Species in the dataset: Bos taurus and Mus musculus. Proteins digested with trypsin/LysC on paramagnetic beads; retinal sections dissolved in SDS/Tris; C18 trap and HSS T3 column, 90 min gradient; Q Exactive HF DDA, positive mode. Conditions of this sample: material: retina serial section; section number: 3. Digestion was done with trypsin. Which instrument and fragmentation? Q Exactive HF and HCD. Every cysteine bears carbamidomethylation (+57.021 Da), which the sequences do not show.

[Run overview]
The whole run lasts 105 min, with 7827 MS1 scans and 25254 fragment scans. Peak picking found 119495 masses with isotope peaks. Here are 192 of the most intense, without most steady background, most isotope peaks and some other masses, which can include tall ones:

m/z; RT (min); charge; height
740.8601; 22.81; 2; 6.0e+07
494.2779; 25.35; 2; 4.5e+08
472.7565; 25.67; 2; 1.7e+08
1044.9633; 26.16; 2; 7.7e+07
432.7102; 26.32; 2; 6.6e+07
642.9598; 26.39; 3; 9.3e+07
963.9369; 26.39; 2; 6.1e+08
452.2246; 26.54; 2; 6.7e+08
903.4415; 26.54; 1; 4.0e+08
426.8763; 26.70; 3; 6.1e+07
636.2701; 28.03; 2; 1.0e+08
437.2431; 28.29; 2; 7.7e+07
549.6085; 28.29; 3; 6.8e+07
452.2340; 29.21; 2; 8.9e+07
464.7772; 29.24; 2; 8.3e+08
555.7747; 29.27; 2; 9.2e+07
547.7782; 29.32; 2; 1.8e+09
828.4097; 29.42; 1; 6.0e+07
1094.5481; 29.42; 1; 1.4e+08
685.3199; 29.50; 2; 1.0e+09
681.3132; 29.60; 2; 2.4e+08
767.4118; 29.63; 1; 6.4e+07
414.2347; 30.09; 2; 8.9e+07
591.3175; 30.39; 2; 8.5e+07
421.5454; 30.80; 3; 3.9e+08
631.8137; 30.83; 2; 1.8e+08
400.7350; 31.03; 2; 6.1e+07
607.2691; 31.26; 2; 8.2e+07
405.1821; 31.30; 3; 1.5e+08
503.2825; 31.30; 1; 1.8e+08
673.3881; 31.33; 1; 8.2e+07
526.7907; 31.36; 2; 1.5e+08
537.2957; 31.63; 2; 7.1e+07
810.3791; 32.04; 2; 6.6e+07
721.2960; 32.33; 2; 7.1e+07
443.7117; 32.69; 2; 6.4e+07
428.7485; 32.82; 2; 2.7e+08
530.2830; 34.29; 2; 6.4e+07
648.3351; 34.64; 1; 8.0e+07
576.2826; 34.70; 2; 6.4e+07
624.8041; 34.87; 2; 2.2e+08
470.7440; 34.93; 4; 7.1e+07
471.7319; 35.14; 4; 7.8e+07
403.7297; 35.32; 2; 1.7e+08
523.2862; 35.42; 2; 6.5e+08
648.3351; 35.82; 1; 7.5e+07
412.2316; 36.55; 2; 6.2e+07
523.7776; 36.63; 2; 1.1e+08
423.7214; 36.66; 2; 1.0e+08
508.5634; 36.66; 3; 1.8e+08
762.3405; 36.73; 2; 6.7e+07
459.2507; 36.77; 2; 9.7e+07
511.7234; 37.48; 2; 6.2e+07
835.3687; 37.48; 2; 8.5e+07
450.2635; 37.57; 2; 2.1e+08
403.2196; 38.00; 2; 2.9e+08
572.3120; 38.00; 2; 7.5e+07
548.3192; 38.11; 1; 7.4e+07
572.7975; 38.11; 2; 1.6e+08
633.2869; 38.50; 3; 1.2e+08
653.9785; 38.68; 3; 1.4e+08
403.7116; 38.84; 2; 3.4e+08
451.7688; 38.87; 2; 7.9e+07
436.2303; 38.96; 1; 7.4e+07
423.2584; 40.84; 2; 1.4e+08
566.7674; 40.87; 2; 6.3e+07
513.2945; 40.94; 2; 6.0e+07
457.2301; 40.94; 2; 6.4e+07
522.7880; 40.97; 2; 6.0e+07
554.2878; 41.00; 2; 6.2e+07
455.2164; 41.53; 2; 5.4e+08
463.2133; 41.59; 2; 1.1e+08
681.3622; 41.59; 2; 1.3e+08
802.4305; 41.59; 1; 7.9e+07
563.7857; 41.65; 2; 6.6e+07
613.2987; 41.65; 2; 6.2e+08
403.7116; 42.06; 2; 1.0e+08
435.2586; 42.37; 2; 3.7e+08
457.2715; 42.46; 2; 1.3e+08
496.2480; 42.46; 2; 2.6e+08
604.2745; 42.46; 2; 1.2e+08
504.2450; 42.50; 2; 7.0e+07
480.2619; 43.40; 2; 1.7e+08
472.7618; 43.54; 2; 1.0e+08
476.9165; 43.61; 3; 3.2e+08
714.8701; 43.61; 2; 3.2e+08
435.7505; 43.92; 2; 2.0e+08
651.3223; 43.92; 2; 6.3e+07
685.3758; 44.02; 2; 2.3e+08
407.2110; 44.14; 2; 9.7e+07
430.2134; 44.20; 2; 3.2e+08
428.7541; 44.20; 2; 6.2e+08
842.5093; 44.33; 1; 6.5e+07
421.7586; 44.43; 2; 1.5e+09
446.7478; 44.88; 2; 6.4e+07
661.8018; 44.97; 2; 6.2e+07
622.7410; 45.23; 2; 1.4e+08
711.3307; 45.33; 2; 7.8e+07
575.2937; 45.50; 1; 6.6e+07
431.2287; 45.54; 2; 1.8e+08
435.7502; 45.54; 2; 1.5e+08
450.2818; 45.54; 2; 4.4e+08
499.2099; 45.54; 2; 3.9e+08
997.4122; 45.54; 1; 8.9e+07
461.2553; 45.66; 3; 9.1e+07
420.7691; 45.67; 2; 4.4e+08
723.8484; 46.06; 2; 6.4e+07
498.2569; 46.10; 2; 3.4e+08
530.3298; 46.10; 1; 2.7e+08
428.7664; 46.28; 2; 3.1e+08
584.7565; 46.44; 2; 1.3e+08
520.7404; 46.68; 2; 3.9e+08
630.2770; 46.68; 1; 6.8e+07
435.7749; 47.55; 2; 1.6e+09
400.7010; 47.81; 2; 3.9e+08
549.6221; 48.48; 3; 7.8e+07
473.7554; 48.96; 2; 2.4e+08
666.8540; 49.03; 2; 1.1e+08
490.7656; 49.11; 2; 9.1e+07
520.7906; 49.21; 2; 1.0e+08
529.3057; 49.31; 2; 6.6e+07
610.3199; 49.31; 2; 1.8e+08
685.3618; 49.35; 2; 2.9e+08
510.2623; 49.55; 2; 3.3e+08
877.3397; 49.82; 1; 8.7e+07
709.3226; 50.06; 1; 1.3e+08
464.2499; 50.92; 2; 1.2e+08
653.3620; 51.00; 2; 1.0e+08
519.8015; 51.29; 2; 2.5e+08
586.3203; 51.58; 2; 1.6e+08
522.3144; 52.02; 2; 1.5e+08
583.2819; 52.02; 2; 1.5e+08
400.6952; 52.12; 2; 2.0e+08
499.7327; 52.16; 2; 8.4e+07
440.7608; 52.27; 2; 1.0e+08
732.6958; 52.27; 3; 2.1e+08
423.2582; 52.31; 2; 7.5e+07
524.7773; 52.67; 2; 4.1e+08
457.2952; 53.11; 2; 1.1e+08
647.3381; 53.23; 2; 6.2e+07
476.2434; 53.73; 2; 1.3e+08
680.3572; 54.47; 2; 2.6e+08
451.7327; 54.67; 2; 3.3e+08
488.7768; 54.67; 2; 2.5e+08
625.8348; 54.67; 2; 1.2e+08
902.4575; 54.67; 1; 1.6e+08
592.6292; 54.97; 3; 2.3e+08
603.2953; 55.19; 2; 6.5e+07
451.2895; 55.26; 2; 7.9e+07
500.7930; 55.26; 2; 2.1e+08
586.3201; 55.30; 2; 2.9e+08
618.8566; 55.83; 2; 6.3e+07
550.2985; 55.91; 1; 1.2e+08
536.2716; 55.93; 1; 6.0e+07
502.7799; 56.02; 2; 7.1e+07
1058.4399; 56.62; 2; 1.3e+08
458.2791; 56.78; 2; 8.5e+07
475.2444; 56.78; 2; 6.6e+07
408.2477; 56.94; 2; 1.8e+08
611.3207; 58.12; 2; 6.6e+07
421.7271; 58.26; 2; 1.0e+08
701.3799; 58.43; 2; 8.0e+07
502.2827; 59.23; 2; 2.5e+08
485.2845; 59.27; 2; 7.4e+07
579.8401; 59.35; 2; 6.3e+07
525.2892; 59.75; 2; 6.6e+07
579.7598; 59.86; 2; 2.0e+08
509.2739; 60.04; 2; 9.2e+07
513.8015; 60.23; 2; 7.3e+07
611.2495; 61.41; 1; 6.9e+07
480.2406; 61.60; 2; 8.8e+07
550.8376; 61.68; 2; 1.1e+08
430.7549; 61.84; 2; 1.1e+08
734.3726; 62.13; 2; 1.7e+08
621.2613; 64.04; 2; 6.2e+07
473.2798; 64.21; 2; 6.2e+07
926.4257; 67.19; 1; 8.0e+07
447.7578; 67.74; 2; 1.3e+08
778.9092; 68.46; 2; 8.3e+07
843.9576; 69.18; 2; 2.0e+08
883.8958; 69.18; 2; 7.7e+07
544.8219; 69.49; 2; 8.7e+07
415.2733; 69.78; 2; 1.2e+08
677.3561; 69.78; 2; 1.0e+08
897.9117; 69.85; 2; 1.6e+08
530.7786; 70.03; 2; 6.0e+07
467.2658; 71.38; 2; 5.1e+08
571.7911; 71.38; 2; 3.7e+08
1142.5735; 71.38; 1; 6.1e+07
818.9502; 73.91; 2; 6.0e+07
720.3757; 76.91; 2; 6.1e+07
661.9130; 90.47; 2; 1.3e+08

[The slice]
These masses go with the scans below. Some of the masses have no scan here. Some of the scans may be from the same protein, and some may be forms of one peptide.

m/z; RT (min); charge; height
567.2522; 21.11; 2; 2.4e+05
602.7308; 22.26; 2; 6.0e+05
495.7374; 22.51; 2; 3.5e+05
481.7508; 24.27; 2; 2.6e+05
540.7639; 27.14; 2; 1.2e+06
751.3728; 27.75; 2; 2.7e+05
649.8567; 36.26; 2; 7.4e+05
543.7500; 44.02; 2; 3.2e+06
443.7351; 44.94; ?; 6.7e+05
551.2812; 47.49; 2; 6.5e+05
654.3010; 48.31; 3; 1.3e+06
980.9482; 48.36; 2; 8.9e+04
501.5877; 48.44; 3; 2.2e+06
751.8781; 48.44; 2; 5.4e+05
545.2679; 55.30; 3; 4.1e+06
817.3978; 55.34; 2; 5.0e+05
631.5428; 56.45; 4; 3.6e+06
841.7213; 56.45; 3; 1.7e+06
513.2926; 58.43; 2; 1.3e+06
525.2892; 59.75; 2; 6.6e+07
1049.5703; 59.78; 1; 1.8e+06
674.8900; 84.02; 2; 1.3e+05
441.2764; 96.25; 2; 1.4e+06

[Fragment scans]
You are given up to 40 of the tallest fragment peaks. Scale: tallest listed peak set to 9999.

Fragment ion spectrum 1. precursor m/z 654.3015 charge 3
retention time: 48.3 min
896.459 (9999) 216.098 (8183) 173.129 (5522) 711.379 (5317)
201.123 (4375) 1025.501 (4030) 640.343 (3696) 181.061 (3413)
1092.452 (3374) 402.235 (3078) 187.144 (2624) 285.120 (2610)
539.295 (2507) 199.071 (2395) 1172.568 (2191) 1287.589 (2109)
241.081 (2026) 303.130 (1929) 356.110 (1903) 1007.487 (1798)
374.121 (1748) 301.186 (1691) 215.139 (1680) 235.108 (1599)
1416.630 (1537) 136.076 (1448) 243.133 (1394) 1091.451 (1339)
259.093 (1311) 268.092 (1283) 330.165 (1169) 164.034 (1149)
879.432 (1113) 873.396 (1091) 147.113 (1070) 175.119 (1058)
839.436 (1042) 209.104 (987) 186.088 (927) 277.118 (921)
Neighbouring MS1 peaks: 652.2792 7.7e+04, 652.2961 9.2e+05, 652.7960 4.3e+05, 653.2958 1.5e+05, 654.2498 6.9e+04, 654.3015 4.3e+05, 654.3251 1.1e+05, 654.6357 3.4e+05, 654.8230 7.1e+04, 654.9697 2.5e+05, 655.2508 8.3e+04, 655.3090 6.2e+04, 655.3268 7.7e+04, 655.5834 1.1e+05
Peak annotations:
896.459	y9
216.098	b2
173.129	int. SL-28
711.379	y7
201.123	int. SL
1025.501	y10
640.343	y6
402.235	y4
285.120	b3-18
539.295	y5
199.071	b2-17
1172.568	y11
1287.589	y12
241.081	int. EE-18
303.130	b3
356.110	int. EED-18
1007.487	y10-18
374.121	int. EED
301.186	y3
215.139	int. LE-28
1416.630	y13
243.133	int. LE
259.093	int. EE
330.165	int. SLE
879.432	y9-17
873.396	y16(2+)
147.113	y1
839.436	y8
186.088	int. GQ
277.118	int. FE
Potential peptides:
1) SQSLEEDFEGQATHTGPK (prob. 99%)

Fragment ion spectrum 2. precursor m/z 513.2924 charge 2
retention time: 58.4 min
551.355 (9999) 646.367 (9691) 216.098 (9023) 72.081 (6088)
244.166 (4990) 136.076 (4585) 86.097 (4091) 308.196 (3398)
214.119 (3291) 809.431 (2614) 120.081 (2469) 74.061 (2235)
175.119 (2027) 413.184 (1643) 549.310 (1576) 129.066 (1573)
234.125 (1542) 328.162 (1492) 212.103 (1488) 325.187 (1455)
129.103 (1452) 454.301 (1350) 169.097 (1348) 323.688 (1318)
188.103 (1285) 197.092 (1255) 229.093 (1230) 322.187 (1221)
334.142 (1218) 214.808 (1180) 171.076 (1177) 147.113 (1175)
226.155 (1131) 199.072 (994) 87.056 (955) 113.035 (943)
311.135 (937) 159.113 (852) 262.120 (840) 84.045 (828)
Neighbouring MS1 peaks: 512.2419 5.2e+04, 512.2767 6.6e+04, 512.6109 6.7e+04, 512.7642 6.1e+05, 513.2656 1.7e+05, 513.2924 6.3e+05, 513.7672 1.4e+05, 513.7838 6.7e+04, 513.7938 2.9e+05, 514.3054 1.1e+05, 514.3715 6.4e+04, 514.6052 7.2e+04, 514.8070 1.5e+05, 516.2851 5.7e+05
Peak annotations:
551.355	y5
72.081	Imm-V
244.166	y2
86.097	Imm-L/I
308.196	int. PPL
214.119	b2
120.081	Imm-F
328.162	b3
129.103	y1-18
454.301	y4
197.092	b2-17
147.113	y1
226.155	y2-18
87.056	Imm-N
311.135	b3-17
Potential peptides:
1) VNNFPPLPK (prob. 99%)

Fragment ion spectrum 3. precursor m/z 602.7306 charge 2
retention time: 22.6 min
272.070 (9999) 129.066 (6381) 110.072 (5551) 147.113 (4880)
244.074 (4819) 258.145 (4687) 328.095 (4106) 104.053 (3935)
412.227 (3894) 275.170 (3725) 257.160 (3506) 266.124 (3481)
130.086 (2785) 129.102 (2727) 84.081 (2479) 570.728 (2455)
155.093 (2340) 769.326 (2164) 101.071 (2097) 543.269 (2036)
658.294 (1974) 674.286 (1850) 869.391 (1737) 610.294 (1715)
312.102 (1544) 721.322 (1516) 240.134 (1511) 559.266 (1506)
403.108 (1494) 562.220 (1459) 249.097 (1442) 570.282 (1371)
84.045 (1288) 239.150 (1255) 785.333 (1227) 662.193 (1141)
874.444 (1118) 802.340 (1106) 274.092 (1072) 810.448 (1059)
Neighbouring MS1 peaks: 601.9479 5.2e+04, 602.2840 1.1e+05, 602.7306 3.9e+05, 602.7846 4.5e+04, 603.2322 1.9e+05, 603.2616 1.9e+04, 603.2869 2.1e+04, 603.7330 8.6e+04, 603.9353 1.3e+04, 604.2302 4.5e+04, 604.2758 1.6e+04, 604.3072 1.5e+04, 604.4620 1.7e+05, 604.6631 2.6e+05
Peak annotations:
272.070	b2
110.072	Imm-H
147.113	y1
244.074	a2
258.145	y2-17
104.053	Imm-M
412.227	y3
275.170	y2
257.160	y2-18
266.124	int. HQ
130.086	y1-17
129.102	y1-18
84.081	Imm-K-17
570.728	p-64(2+)
769.326	y6-17
101.071	Imm-Q
543.269	y4
658.294	y5
869.391	y7-64
84.045	a1
662.193	b5
Potential peptides:
1) [-17.0265]-QCM[+15.9949]QDMHQK (prob. 50%)
2) [-17.0265]-QCMQDM[+15.9949]HQK (prob. 45%)
The peaks do not settle the modification site.

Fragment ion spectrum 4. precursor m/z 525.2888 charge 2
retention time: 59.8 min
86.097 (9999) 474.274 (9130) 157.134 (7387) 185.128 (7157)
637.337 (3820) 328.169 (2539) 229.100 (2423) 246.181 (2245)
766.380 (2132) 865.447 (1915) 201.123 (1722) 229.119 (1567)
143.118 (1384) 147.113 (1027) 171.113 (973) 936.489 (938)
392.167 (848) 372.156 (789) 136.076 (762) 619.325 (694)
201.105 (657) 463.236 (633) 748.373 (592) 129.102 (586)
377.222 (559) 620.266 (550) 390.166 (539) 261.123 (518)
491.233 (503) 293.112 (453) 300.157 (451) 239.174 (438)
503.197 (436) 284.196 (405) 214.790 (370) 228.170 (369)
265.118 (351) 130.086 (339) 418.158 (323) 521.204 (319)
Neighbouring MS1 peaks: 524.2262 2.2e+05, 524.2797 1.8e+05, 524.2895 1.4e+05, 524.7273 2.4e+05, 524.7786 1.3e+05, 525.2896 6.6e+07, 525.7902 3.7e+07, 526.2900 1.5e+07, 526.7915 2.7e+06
Peak annotations:
86.097	Imm-L/I
474.274	y4
157.134	a2
185.128	b2
637.337	y5
328.169	int. PMV
229.100	int. PM
246.181	y2
766.380	y6
865.447	y7
201.123	int. VE-28
229.119	int. VE
143.118	int. AV-28
147.113	y1
171.113	int. AV
936.489	y8
392.167	int. YPM
372.156	int. EYP-18
136.076	Imm-Y
201.105	int. PM-28
748.373	y6-18
129.102	y1-18
377.222	y3
390.166	int. EYP
261.123	int. YP
491.233	int. YPMV
293.112	int. EY
300.157	int. AVE
284.196	b3
228.170	y2-18
265.118	int. EY-28
130.086	y1-17
521.204	int. EYPM
Potential peptides:
1) LAVEYPMVK (prob. 99%)

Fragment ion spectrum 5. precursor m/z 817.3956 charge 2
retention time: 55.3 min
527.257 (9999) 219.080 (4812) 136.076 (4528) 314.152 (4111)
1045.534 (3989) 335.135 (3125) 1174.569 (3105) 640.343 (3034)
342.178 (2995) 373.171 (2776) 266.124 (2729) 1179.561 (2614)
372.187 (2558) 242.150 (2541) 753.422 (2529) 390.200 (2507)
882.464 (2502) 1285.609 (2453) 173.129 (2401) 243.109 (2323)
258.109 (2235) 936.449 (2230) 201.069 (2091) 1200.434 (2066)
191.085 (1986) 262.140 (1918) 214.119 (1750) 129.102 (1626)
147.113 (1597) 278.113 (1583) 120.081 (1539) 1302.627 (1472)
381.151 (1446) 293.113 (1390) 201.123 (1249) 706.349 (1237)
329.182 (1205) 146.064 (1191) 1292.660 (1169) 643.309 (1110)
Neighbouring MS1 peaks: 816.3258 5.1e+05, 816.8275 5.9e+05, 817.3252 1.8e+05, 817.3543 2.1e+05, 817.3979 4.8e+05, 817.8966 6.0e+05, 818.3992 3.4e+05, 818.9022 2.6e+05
Peak annotations:
527.257	y4
219.080	b2
136.076	Imm-Y
314.152	b3-18
1045.534	y8
1174.569	y9
640.343	y5
373.171	y3-17
266.124	int. HQ
372.187	y3-18
242.150	int. IQ
753.422	y6
390.200	y3
882.464	y7
1285.609	y10-17
173.129	int. SI-28
258.109	int. QE
201.069	b2-18
191.085	a2
262.140	y2
129.102	y1-18
147.113	y1
1302.627	y10
381.151	int. HQD
293.113	int. EY
201.123	int. SI
329.182	int. SIQ
643.309	y10-17(2+)
Potential peptides:
1) MSIQEYELIHQDK (prob. 99%)

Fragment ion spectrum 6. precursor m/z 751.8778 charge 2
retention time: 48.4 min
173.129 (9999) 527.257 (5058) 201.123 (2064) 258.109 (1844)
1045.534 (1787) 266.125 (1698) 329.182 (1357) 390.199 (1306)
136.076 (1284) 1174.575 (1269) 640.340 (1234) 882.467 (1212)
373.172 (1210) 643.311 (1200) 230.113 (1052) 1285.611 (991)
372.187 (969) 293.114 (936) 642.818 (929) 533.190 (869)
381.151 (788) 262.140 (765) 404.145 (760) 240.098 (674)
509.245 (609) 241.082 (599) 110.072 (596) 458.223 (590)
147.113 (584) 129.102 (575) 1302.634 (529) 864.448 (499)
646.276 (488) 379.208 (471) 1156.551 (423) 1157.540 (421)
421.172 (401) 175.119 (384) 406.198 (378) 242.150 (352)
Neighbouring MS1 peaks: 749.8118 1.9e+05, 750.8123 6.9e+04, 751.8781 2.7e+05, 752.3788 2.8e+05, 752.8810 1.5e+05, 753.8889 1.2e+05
Relative to scan 5, this peptide measures about 131.04 Da lighter. The peaks in common include that scan's y2, y3, y4, y5, y7, y8, y9 and y10.
Peak annotations:
173.129	a2
527.257	y4
201.123	b2
258.109	int. QE
1045.534	y8
266.125	int. HQ
329.182	b3
390.199	y3
136.076	Imm-Y
1174.575	y9
640.340	y5
882.467	y7
373.172	y3-17
643.311	y10-17(2+)
230.113	int. QE-28
1285.611	y10-17
372.187	y3-18
293.114	int. EY
642.818	y10-18(2+)
381.151	int. HQD
262.140	y2
240.098	int. QE-18
509.245	y4-18
110.072	Imm-H
458.223	b4
147.113	y1
129.102	y1-18
1302.634	y10
379.208	int. IHQ
1157.540	y9-17
421.172	int. QEY
406.198	int. YEL
242.150	int. IQ
Potential peptides:
1) SIQEYELIHQDK (prob. 99%)

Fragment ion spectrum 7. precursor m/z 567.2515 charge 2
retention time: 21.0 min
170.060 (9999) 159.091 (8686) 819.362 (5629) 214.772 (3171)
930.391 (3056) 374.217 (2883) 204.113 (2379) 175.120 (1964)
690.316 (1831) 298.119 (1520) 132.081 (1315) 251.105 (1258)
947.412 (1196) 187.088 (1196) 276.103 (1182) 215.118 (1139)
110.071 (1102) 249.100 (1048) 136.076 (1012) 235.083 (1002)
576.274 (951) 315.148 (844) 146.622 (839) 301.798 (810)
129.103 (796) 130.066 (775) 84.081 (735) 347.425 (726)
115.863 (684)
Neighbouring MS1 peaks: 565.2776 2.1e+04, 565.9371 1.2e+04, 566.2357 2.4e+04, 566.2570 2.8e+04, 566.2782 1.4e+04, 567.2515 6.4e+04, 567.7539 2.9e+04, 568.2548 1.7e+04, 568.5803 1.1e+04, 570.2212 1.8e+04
Peak annotations:
159.091	Imm-W
819.362	y7
930.391	y8-17
374.217	y3
175.120	y1
690.316	y6
298.119	b2-17
947.412	y8
576.274	y5
315.148	b2
Potential peptides:
1) WQENSDQAR (prob. 99%)

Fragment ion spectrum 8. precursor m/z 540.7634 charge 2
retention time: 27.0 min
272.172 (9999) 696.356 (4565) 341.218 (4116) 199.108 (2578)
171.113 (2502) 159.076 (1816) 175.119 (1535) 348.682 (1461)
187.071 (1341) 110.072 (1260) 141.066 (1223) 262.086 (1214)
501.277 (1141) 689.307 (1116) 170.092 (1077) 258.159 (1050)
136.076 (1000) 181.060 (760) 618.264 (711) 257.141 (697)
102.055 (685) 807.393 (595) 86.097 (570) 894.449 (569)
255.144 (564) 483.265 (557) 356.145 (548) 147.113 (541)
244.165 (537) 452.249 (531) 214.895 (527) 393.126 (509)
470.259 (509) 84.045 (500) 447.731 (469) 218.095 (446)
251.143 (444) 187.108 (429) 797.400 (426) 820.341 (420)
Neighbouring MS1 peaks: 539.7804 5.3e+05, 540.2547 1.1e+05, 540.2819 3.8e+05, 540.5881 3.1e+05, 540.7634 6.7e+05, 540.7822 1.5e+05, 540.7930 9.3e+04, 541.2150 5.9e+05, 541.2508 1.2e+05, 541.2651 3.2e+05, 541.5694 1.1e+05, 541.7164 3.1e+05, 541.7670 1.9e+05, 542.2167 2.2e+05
Peak annotations:
696.356	y6
341.218	y3
159.076	a2
348.682	y6(2+)
187.071	b2
102.055	Imm-E
894.449	y8
356.145	int. PEE
147.113	y1
244.165	y2
452.249	y4-18
470.259	y4
84.045	Imm-E-18
447.731	y8(2+)
797.400	y7
Potential peptides:
1) GEPTPEEPPK (prob. 99%)
Probably mixed in: NM[+15.9949]MAACDPR (2+, m/z 541.21): y1 175.119, b2 262.086, y2 272.172, b3 393.126, y5 618.264, y6 689.307, y7 820.341

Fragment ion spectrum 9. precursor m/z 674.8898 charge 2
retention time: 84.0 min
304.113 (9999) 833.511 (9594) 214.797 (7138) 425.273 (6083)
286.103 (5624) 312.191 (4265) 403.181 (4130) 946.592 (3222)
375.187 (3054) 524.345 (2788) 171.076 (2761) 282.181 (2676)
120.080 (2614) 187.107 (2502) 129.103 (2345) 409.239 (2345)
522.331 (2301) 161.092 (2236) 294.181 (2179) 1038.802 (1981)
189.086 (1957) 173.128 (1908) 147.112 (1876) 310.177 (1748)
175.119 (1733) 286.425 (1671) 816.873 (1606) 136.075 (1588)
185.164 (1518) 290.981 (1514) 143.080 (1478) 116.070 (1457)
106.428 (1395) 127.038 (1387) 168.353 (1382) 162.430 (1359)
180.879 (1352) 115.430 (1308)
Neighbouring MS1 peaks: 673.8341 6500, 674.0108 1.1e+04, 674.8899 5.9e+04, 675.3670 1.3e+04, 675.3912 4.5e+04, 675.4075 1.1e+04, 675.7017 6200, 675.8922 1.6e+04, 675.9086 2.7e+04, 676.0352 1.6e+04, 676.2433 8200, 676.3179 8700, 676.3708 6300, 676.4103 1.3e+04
Peak annotations:
304.113	b3
833.511	y7
425.273	int. LPTL
286.103	b3-18
312.191	int. LPT
403.181	b4
946.592	y8
375.187	a4
524.345	int. PTLLV
171.076	b2-18
129.103	y1-18
409.239	y3
522.331	y4
161.092	a2
294.181	int. LPT-18
189.086	b2
147.112	y1
310.177	y2
136.075	Imm-Y
Potential peptides:
1) STDVLPTLLVYK (prob. 99%)

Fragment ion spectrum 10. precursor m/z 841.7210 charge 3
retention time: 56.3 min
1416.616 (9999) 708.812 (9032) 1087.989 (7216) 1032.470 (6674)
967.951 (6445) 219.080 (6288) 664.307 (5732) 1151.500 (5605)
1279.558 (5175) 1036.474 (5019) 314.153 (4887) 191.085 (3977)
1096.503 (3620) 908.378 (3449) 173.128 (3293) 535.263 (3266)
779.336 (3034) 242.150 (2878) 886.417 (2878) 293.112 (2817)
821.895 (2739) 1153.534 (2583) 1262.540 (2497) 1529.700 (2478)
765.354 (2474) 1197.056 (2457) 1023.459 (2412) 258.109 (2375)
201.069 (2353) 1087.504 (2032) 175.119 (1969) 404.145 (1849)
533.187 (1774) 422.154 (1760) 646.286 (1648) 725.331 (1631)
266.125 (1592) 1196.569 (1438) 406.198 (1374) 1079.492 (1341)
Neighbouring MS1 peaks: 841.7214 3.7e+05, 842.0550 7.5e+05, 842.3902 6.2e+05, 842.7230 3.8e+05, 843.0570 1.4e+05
Compared with scan 5, this peptide measures about 889.36 Da heavier. Recurring here: scan 5's b2. Shifted by that mass: that scan's y1 to 1036.474 (y8 here), y2 to 1151.500 (y9 here), y3 to 1279.558 (y10 here), y4 to 1416.616 (y11 here), y5 to 1529.700 (y12 here).
Peak annotations:
1416.616	y11
708.812	y11(2+)
1087.989	y17-17(2+)
1032.470	y16(2+)
967.951	y15(2+)
219.080	b2
664.307	y5
1151.500	y9
1279.558	y10
1036.474	y8
314.153	b3-18
191.085	a2
1096.503	y17(2+)
908.378	y7
535.263	y4
779.336	y6
242.150	int. IQ
886.417	y14(2+)
293.112	int. EY
821.895	y13(2+)
1262.540	y10-17
1529.700	y12
765.354	y12(2+)
1023.459	y16-18(2+)
258.109	int. QE
201.069	b2-18
1087.504	y17-18(2+)
175.119	y1
404.145	int. EYE-18
422.154	int. EYE
266.125	int. HQ
406.198	int. YEL
Potential peptides:
1) MSIQEYELIHQDKEDESCLR (prob. 99%)

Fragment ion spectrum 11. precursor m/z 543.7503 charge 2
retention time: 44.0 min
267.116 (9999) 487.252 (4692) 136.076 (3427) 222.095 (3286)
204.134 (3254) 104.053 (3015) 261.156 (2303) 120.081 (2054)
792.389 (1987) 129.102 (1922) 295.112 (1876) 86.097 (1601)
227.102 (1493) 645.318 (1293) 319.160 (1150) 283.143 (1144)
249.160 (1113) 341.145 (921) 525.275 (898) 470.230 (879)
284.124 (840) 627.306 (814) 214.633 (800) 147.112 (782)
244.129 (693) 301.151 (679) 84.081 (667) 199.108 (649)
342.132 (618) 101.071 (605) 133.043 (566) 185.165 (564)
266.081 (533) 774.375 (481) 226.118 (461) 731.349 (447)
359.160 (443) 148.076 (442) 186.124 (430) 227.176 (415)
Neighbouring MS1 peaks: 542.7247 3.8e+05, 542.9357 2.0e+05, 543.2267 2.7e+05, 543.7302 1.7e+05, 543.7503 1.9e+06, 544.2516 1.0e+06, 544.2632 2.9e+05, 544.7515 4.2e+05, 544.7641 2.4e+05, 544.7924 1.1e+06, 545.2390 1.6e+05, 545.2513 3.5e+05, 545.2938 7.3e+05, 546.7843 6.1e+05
Peak annotations:
267.116	a2
487.252	y4
136.076	Imm-Y
104.053	Imm-M
261.156	y2
120.081	Imm-F
792.389	y7
129.102	y1-18
295.112	b2
227.102	int. PE
645.318	y6
341.145	int. PEN
627.306	y6-18
147.112	y1
244.129	y4(2+)
84.081	Imm-K-17
199.108	int. TP
774.375	y7-18
Potential peptides:
1) MYFGTPENK (prob. 99%)

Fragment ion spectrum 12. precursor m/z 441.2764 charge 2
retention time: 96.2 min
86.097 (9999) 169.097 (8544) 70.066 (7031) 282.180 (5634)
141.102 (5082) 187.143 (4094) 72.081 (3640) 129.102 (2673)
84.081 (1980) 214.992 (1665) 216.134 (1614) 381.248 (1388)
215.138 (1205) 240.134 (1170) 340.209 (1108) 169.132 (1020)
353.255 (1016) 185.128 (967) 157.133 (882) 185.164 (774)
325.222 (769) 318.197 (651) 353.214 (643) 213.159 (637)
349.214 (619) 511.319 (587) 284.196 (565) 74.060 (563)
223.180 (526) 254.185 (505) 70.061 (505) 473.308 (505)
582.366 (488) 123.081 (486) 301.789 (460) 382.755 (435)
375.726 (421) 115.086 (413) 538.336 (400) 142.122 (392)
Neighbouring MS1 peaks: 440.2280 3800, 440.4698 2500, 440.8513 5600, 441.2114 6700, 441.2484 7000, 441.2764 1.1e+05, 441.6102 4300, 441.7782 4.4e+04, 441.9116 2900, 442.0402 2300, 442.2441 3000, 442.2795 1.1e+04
Peak annotations: no assignments
Potential peptides: not identified

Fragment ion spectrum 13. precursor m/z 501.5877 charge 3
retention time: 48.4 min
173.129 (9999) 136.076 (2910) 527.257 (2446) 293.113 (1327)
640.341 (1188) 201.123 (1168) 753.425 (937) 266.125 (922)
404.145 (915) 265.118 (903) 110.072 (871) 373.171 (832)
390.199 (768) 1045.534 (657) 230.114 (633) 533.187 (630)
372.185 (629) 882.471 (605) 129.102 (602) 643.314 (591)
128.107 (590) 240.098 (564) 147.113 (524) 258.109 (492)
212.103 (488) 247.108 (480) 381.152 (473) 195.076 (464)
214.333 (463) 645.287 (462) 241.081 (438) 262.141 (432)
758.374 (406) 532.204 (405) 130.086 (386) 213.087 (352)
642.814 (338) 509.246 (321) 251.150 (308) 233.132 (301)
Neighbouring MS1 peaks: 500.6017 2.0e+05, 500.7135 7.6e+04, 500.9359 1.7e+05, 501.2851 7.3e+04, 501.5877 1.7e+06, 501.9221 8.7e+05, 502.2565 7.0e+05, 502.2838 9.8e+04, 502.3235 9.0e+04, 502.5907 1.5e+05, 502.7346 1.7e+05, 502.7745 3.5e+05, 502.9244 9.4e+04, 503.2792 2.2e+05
The same neutral mass as scan 6, in a different charge state and at about the same time. Shared peaks include scan 6's b2, y1, y2, y3, y4, y5, y7 and y8.
Peak annotations:
173.129	a2
136.076	Imm-Y
527.257	y4
293.113	int. EY
640.341	y5
201.123	b2
753.425	y6
266.125	int. HQ
265.118	int. EY-28
110.072	Imm-H
373.171	y3-17
390.199	y3
1045.534	y8
230.114	int. QE-28
372.185	y3-18
882.471	y7
129.102	y1-18
240.098	int. QE-18
147.113	y1
258.109	int. QE
381.152	int. HQD
262.141	y2
130.086	y1-17
642.814	y10-18(2+)
509.246	y4-18
251.150	int. IH
Potential peptides:
1) SIQEYELIHQDK (prob. 99%)

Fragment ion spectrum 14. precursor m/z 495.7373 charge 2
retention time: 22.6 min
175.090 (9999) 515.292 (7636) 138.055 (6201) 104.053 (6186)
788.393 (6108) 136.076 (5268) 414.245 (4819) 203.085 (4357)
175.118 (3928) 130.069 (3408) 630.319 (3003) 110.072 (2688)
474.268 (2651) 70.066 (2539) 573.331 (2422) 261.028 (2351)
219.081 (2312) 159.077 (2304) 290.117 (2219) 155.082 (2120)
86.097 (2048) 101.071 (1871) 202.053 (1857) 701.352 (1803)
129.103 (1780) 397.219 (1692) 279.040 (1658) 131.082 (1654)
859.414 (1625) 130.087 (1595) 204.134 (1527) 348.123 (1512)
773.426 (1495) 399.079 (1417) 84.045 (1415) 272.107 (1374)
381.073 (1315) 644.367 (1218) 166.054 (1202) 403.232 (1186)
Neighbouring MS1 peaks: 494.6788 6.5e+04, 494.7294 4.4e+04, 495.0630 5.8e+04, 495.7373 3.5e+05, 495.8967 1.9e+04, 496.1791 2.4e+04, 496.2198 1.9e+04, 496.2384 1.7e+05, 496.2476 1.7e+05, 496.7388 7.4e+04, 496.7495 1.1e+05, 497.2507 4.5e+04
Peak annotations:
175.090	a2
515.292	y5
104.053	Imm-M
788.393	y8
414.245	y4
203.085	b2
175.118	y1
630.319	y6
70.066	Imm-P
159.077	int. AS
290.117	b3
701.352	y7
397.219	y4-17
131.082	int. AS-28
859.414	y9
272.107	b3-18
Potential peptides:
1) MASADTPAAR (prob. 99%)

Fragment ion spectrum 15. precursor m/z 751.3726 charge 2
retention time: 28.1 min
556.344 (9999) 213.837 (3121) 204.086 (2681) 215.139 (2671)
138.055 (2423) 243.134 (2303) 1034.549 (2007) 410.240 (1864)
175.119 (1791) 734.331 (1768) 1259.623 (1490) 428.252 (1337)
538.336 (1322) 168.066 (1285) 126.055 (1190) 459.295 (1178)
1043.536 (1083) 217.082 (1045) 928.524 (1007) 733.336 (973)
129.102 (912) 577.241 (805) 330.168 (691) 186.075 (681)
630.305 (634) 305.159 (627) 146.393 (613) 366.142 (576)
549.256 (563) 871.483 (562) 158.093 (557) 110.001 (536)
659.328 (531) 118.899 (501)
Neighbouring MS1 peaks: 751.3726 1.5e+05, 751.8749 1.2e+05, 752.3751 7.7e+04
Peak annotations:
556.344	y5
215.139	a2
243.134	b2
410.240	int. PPSK
1259.623	y12
538.336	y5-18
459.295	y4
1043.536	y10
217.082	int. ES
928.524	y9
129.102	y1-18
330.168	b3
630.305	y12(2+)
871.483	y8
Potential peptides:
1) LESEDGDSIPPSKK (prob. 99%)

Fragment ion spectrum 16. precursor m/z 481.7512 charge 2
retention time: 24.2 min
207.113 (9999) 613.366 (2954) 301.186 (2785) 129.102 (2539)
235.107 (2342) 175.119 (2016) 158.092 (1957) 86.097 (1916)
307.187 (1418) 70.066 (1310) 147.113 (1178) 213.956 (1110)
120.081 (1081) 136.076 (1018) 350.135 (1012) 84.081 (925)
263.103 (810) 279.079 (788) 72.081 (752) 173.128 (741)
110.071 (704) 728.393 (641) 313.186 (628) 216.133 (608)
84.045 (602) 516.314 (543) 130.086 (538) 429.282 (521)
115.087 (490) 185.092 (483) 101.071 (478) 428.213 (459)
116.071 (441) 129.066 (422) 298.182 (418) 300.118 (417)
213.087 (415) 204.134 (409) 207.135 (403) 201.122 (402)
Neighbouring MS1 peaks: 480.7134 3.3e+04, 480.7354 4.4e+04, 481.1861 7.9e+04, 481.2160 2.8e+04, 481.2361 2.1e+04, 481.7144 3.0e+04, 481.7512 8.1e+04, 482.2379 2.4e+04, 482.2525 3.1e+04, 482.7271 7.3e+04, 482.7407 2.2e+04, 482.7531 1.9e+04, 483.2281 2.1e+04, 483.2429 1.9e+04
Peak annotations:
207.113	a2
613.366	y6
301.186	y3
129.102	y1-18
235.107	b2
307.187	y6(2+)
70.066	Imm-P
147.113	y1
120.081	Imm-F
350.135	b3
84.081	Imm-K-17
263.103	int. FD
728.393	y7
313.186	int. PSK
216.133	int. SK
516.314	y5
130.086	y1-17
429.282	y4
185.092	int. PS
428.213	int. DPSK
298.182	y6-18(2+)
300.118	int. DPS
213.087	int. DP
204.134	y2
Potential peptides:
1) SFDPSKPGK (prob. 99%)

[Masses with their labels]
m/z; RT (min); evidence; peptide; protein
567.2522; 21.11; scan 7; WQENSDQAR; Tnfaip3
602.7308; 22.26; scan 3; [-17.0265]-QCM[+15.9949]QDMHQK (site uncertain); Pdc
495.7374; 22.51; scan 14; MASADTPAAR; Tnfaip3
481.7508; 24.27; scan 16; SFDPSKPGK; Pon1
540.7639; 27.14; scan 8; GEPTPEEPPK; Tnfaip3
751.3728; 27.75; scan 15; LESEDGDSIPPSKK; Pdc
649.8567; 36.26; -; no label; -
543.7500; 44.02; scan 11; MYFGTPENK; Tnfaip3
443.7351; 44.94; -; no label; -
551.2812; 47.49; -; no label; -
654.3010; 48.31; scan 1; SQSLEEDFEGQATHTGPK; Pdc
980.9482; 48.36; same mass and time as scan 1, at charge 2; SQSLEEDFEGQATHTGPK; Pdc
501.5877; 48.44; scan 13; SIQEYELIHQDK; Pdc
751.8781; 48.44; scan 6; SIQEYELIHQDK; Pdc
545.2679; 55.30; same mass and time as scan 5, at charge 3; MSIQEYELIHQDK; Pdc
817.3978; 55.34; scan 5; MSIQEYELIHQDK; Pdc
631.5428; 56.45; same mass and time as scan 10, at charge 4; MSIQEYELIHQDKEDESCLR; Pdc
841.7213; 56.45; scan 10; MSIQEYELIHQDKEDESCLR; Pdc
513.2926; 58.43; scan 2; VNNFPPLPK; Scamp5
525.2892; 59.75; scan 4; LAVEYPMVK; Pdc
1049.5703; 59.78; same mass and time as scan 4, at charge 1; LAVEYPMVK; Pdc
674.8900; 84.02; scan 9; STDVLPTLLVYK; Pdc
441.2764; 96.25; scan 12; no label; -

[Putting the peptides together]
- Scans 1, 3, 4, 5, 6, 9, 10, 13 and 15: 8 peptides of Phosducin (Pdc, Q9QW08). These scans cover residues 6-23, 34-47, 70-89, 94-102, 156-164 and 180-191 of its 244 residues.
- Scans 7, 8, 11 and 14: 4 peptides of Tumor necrosis factor alpha-induced protein 3 (Tnfaip3, Q60769). These scans cover residues 174-183, 356-364, 598-606 and 735-744 of its 775 residues.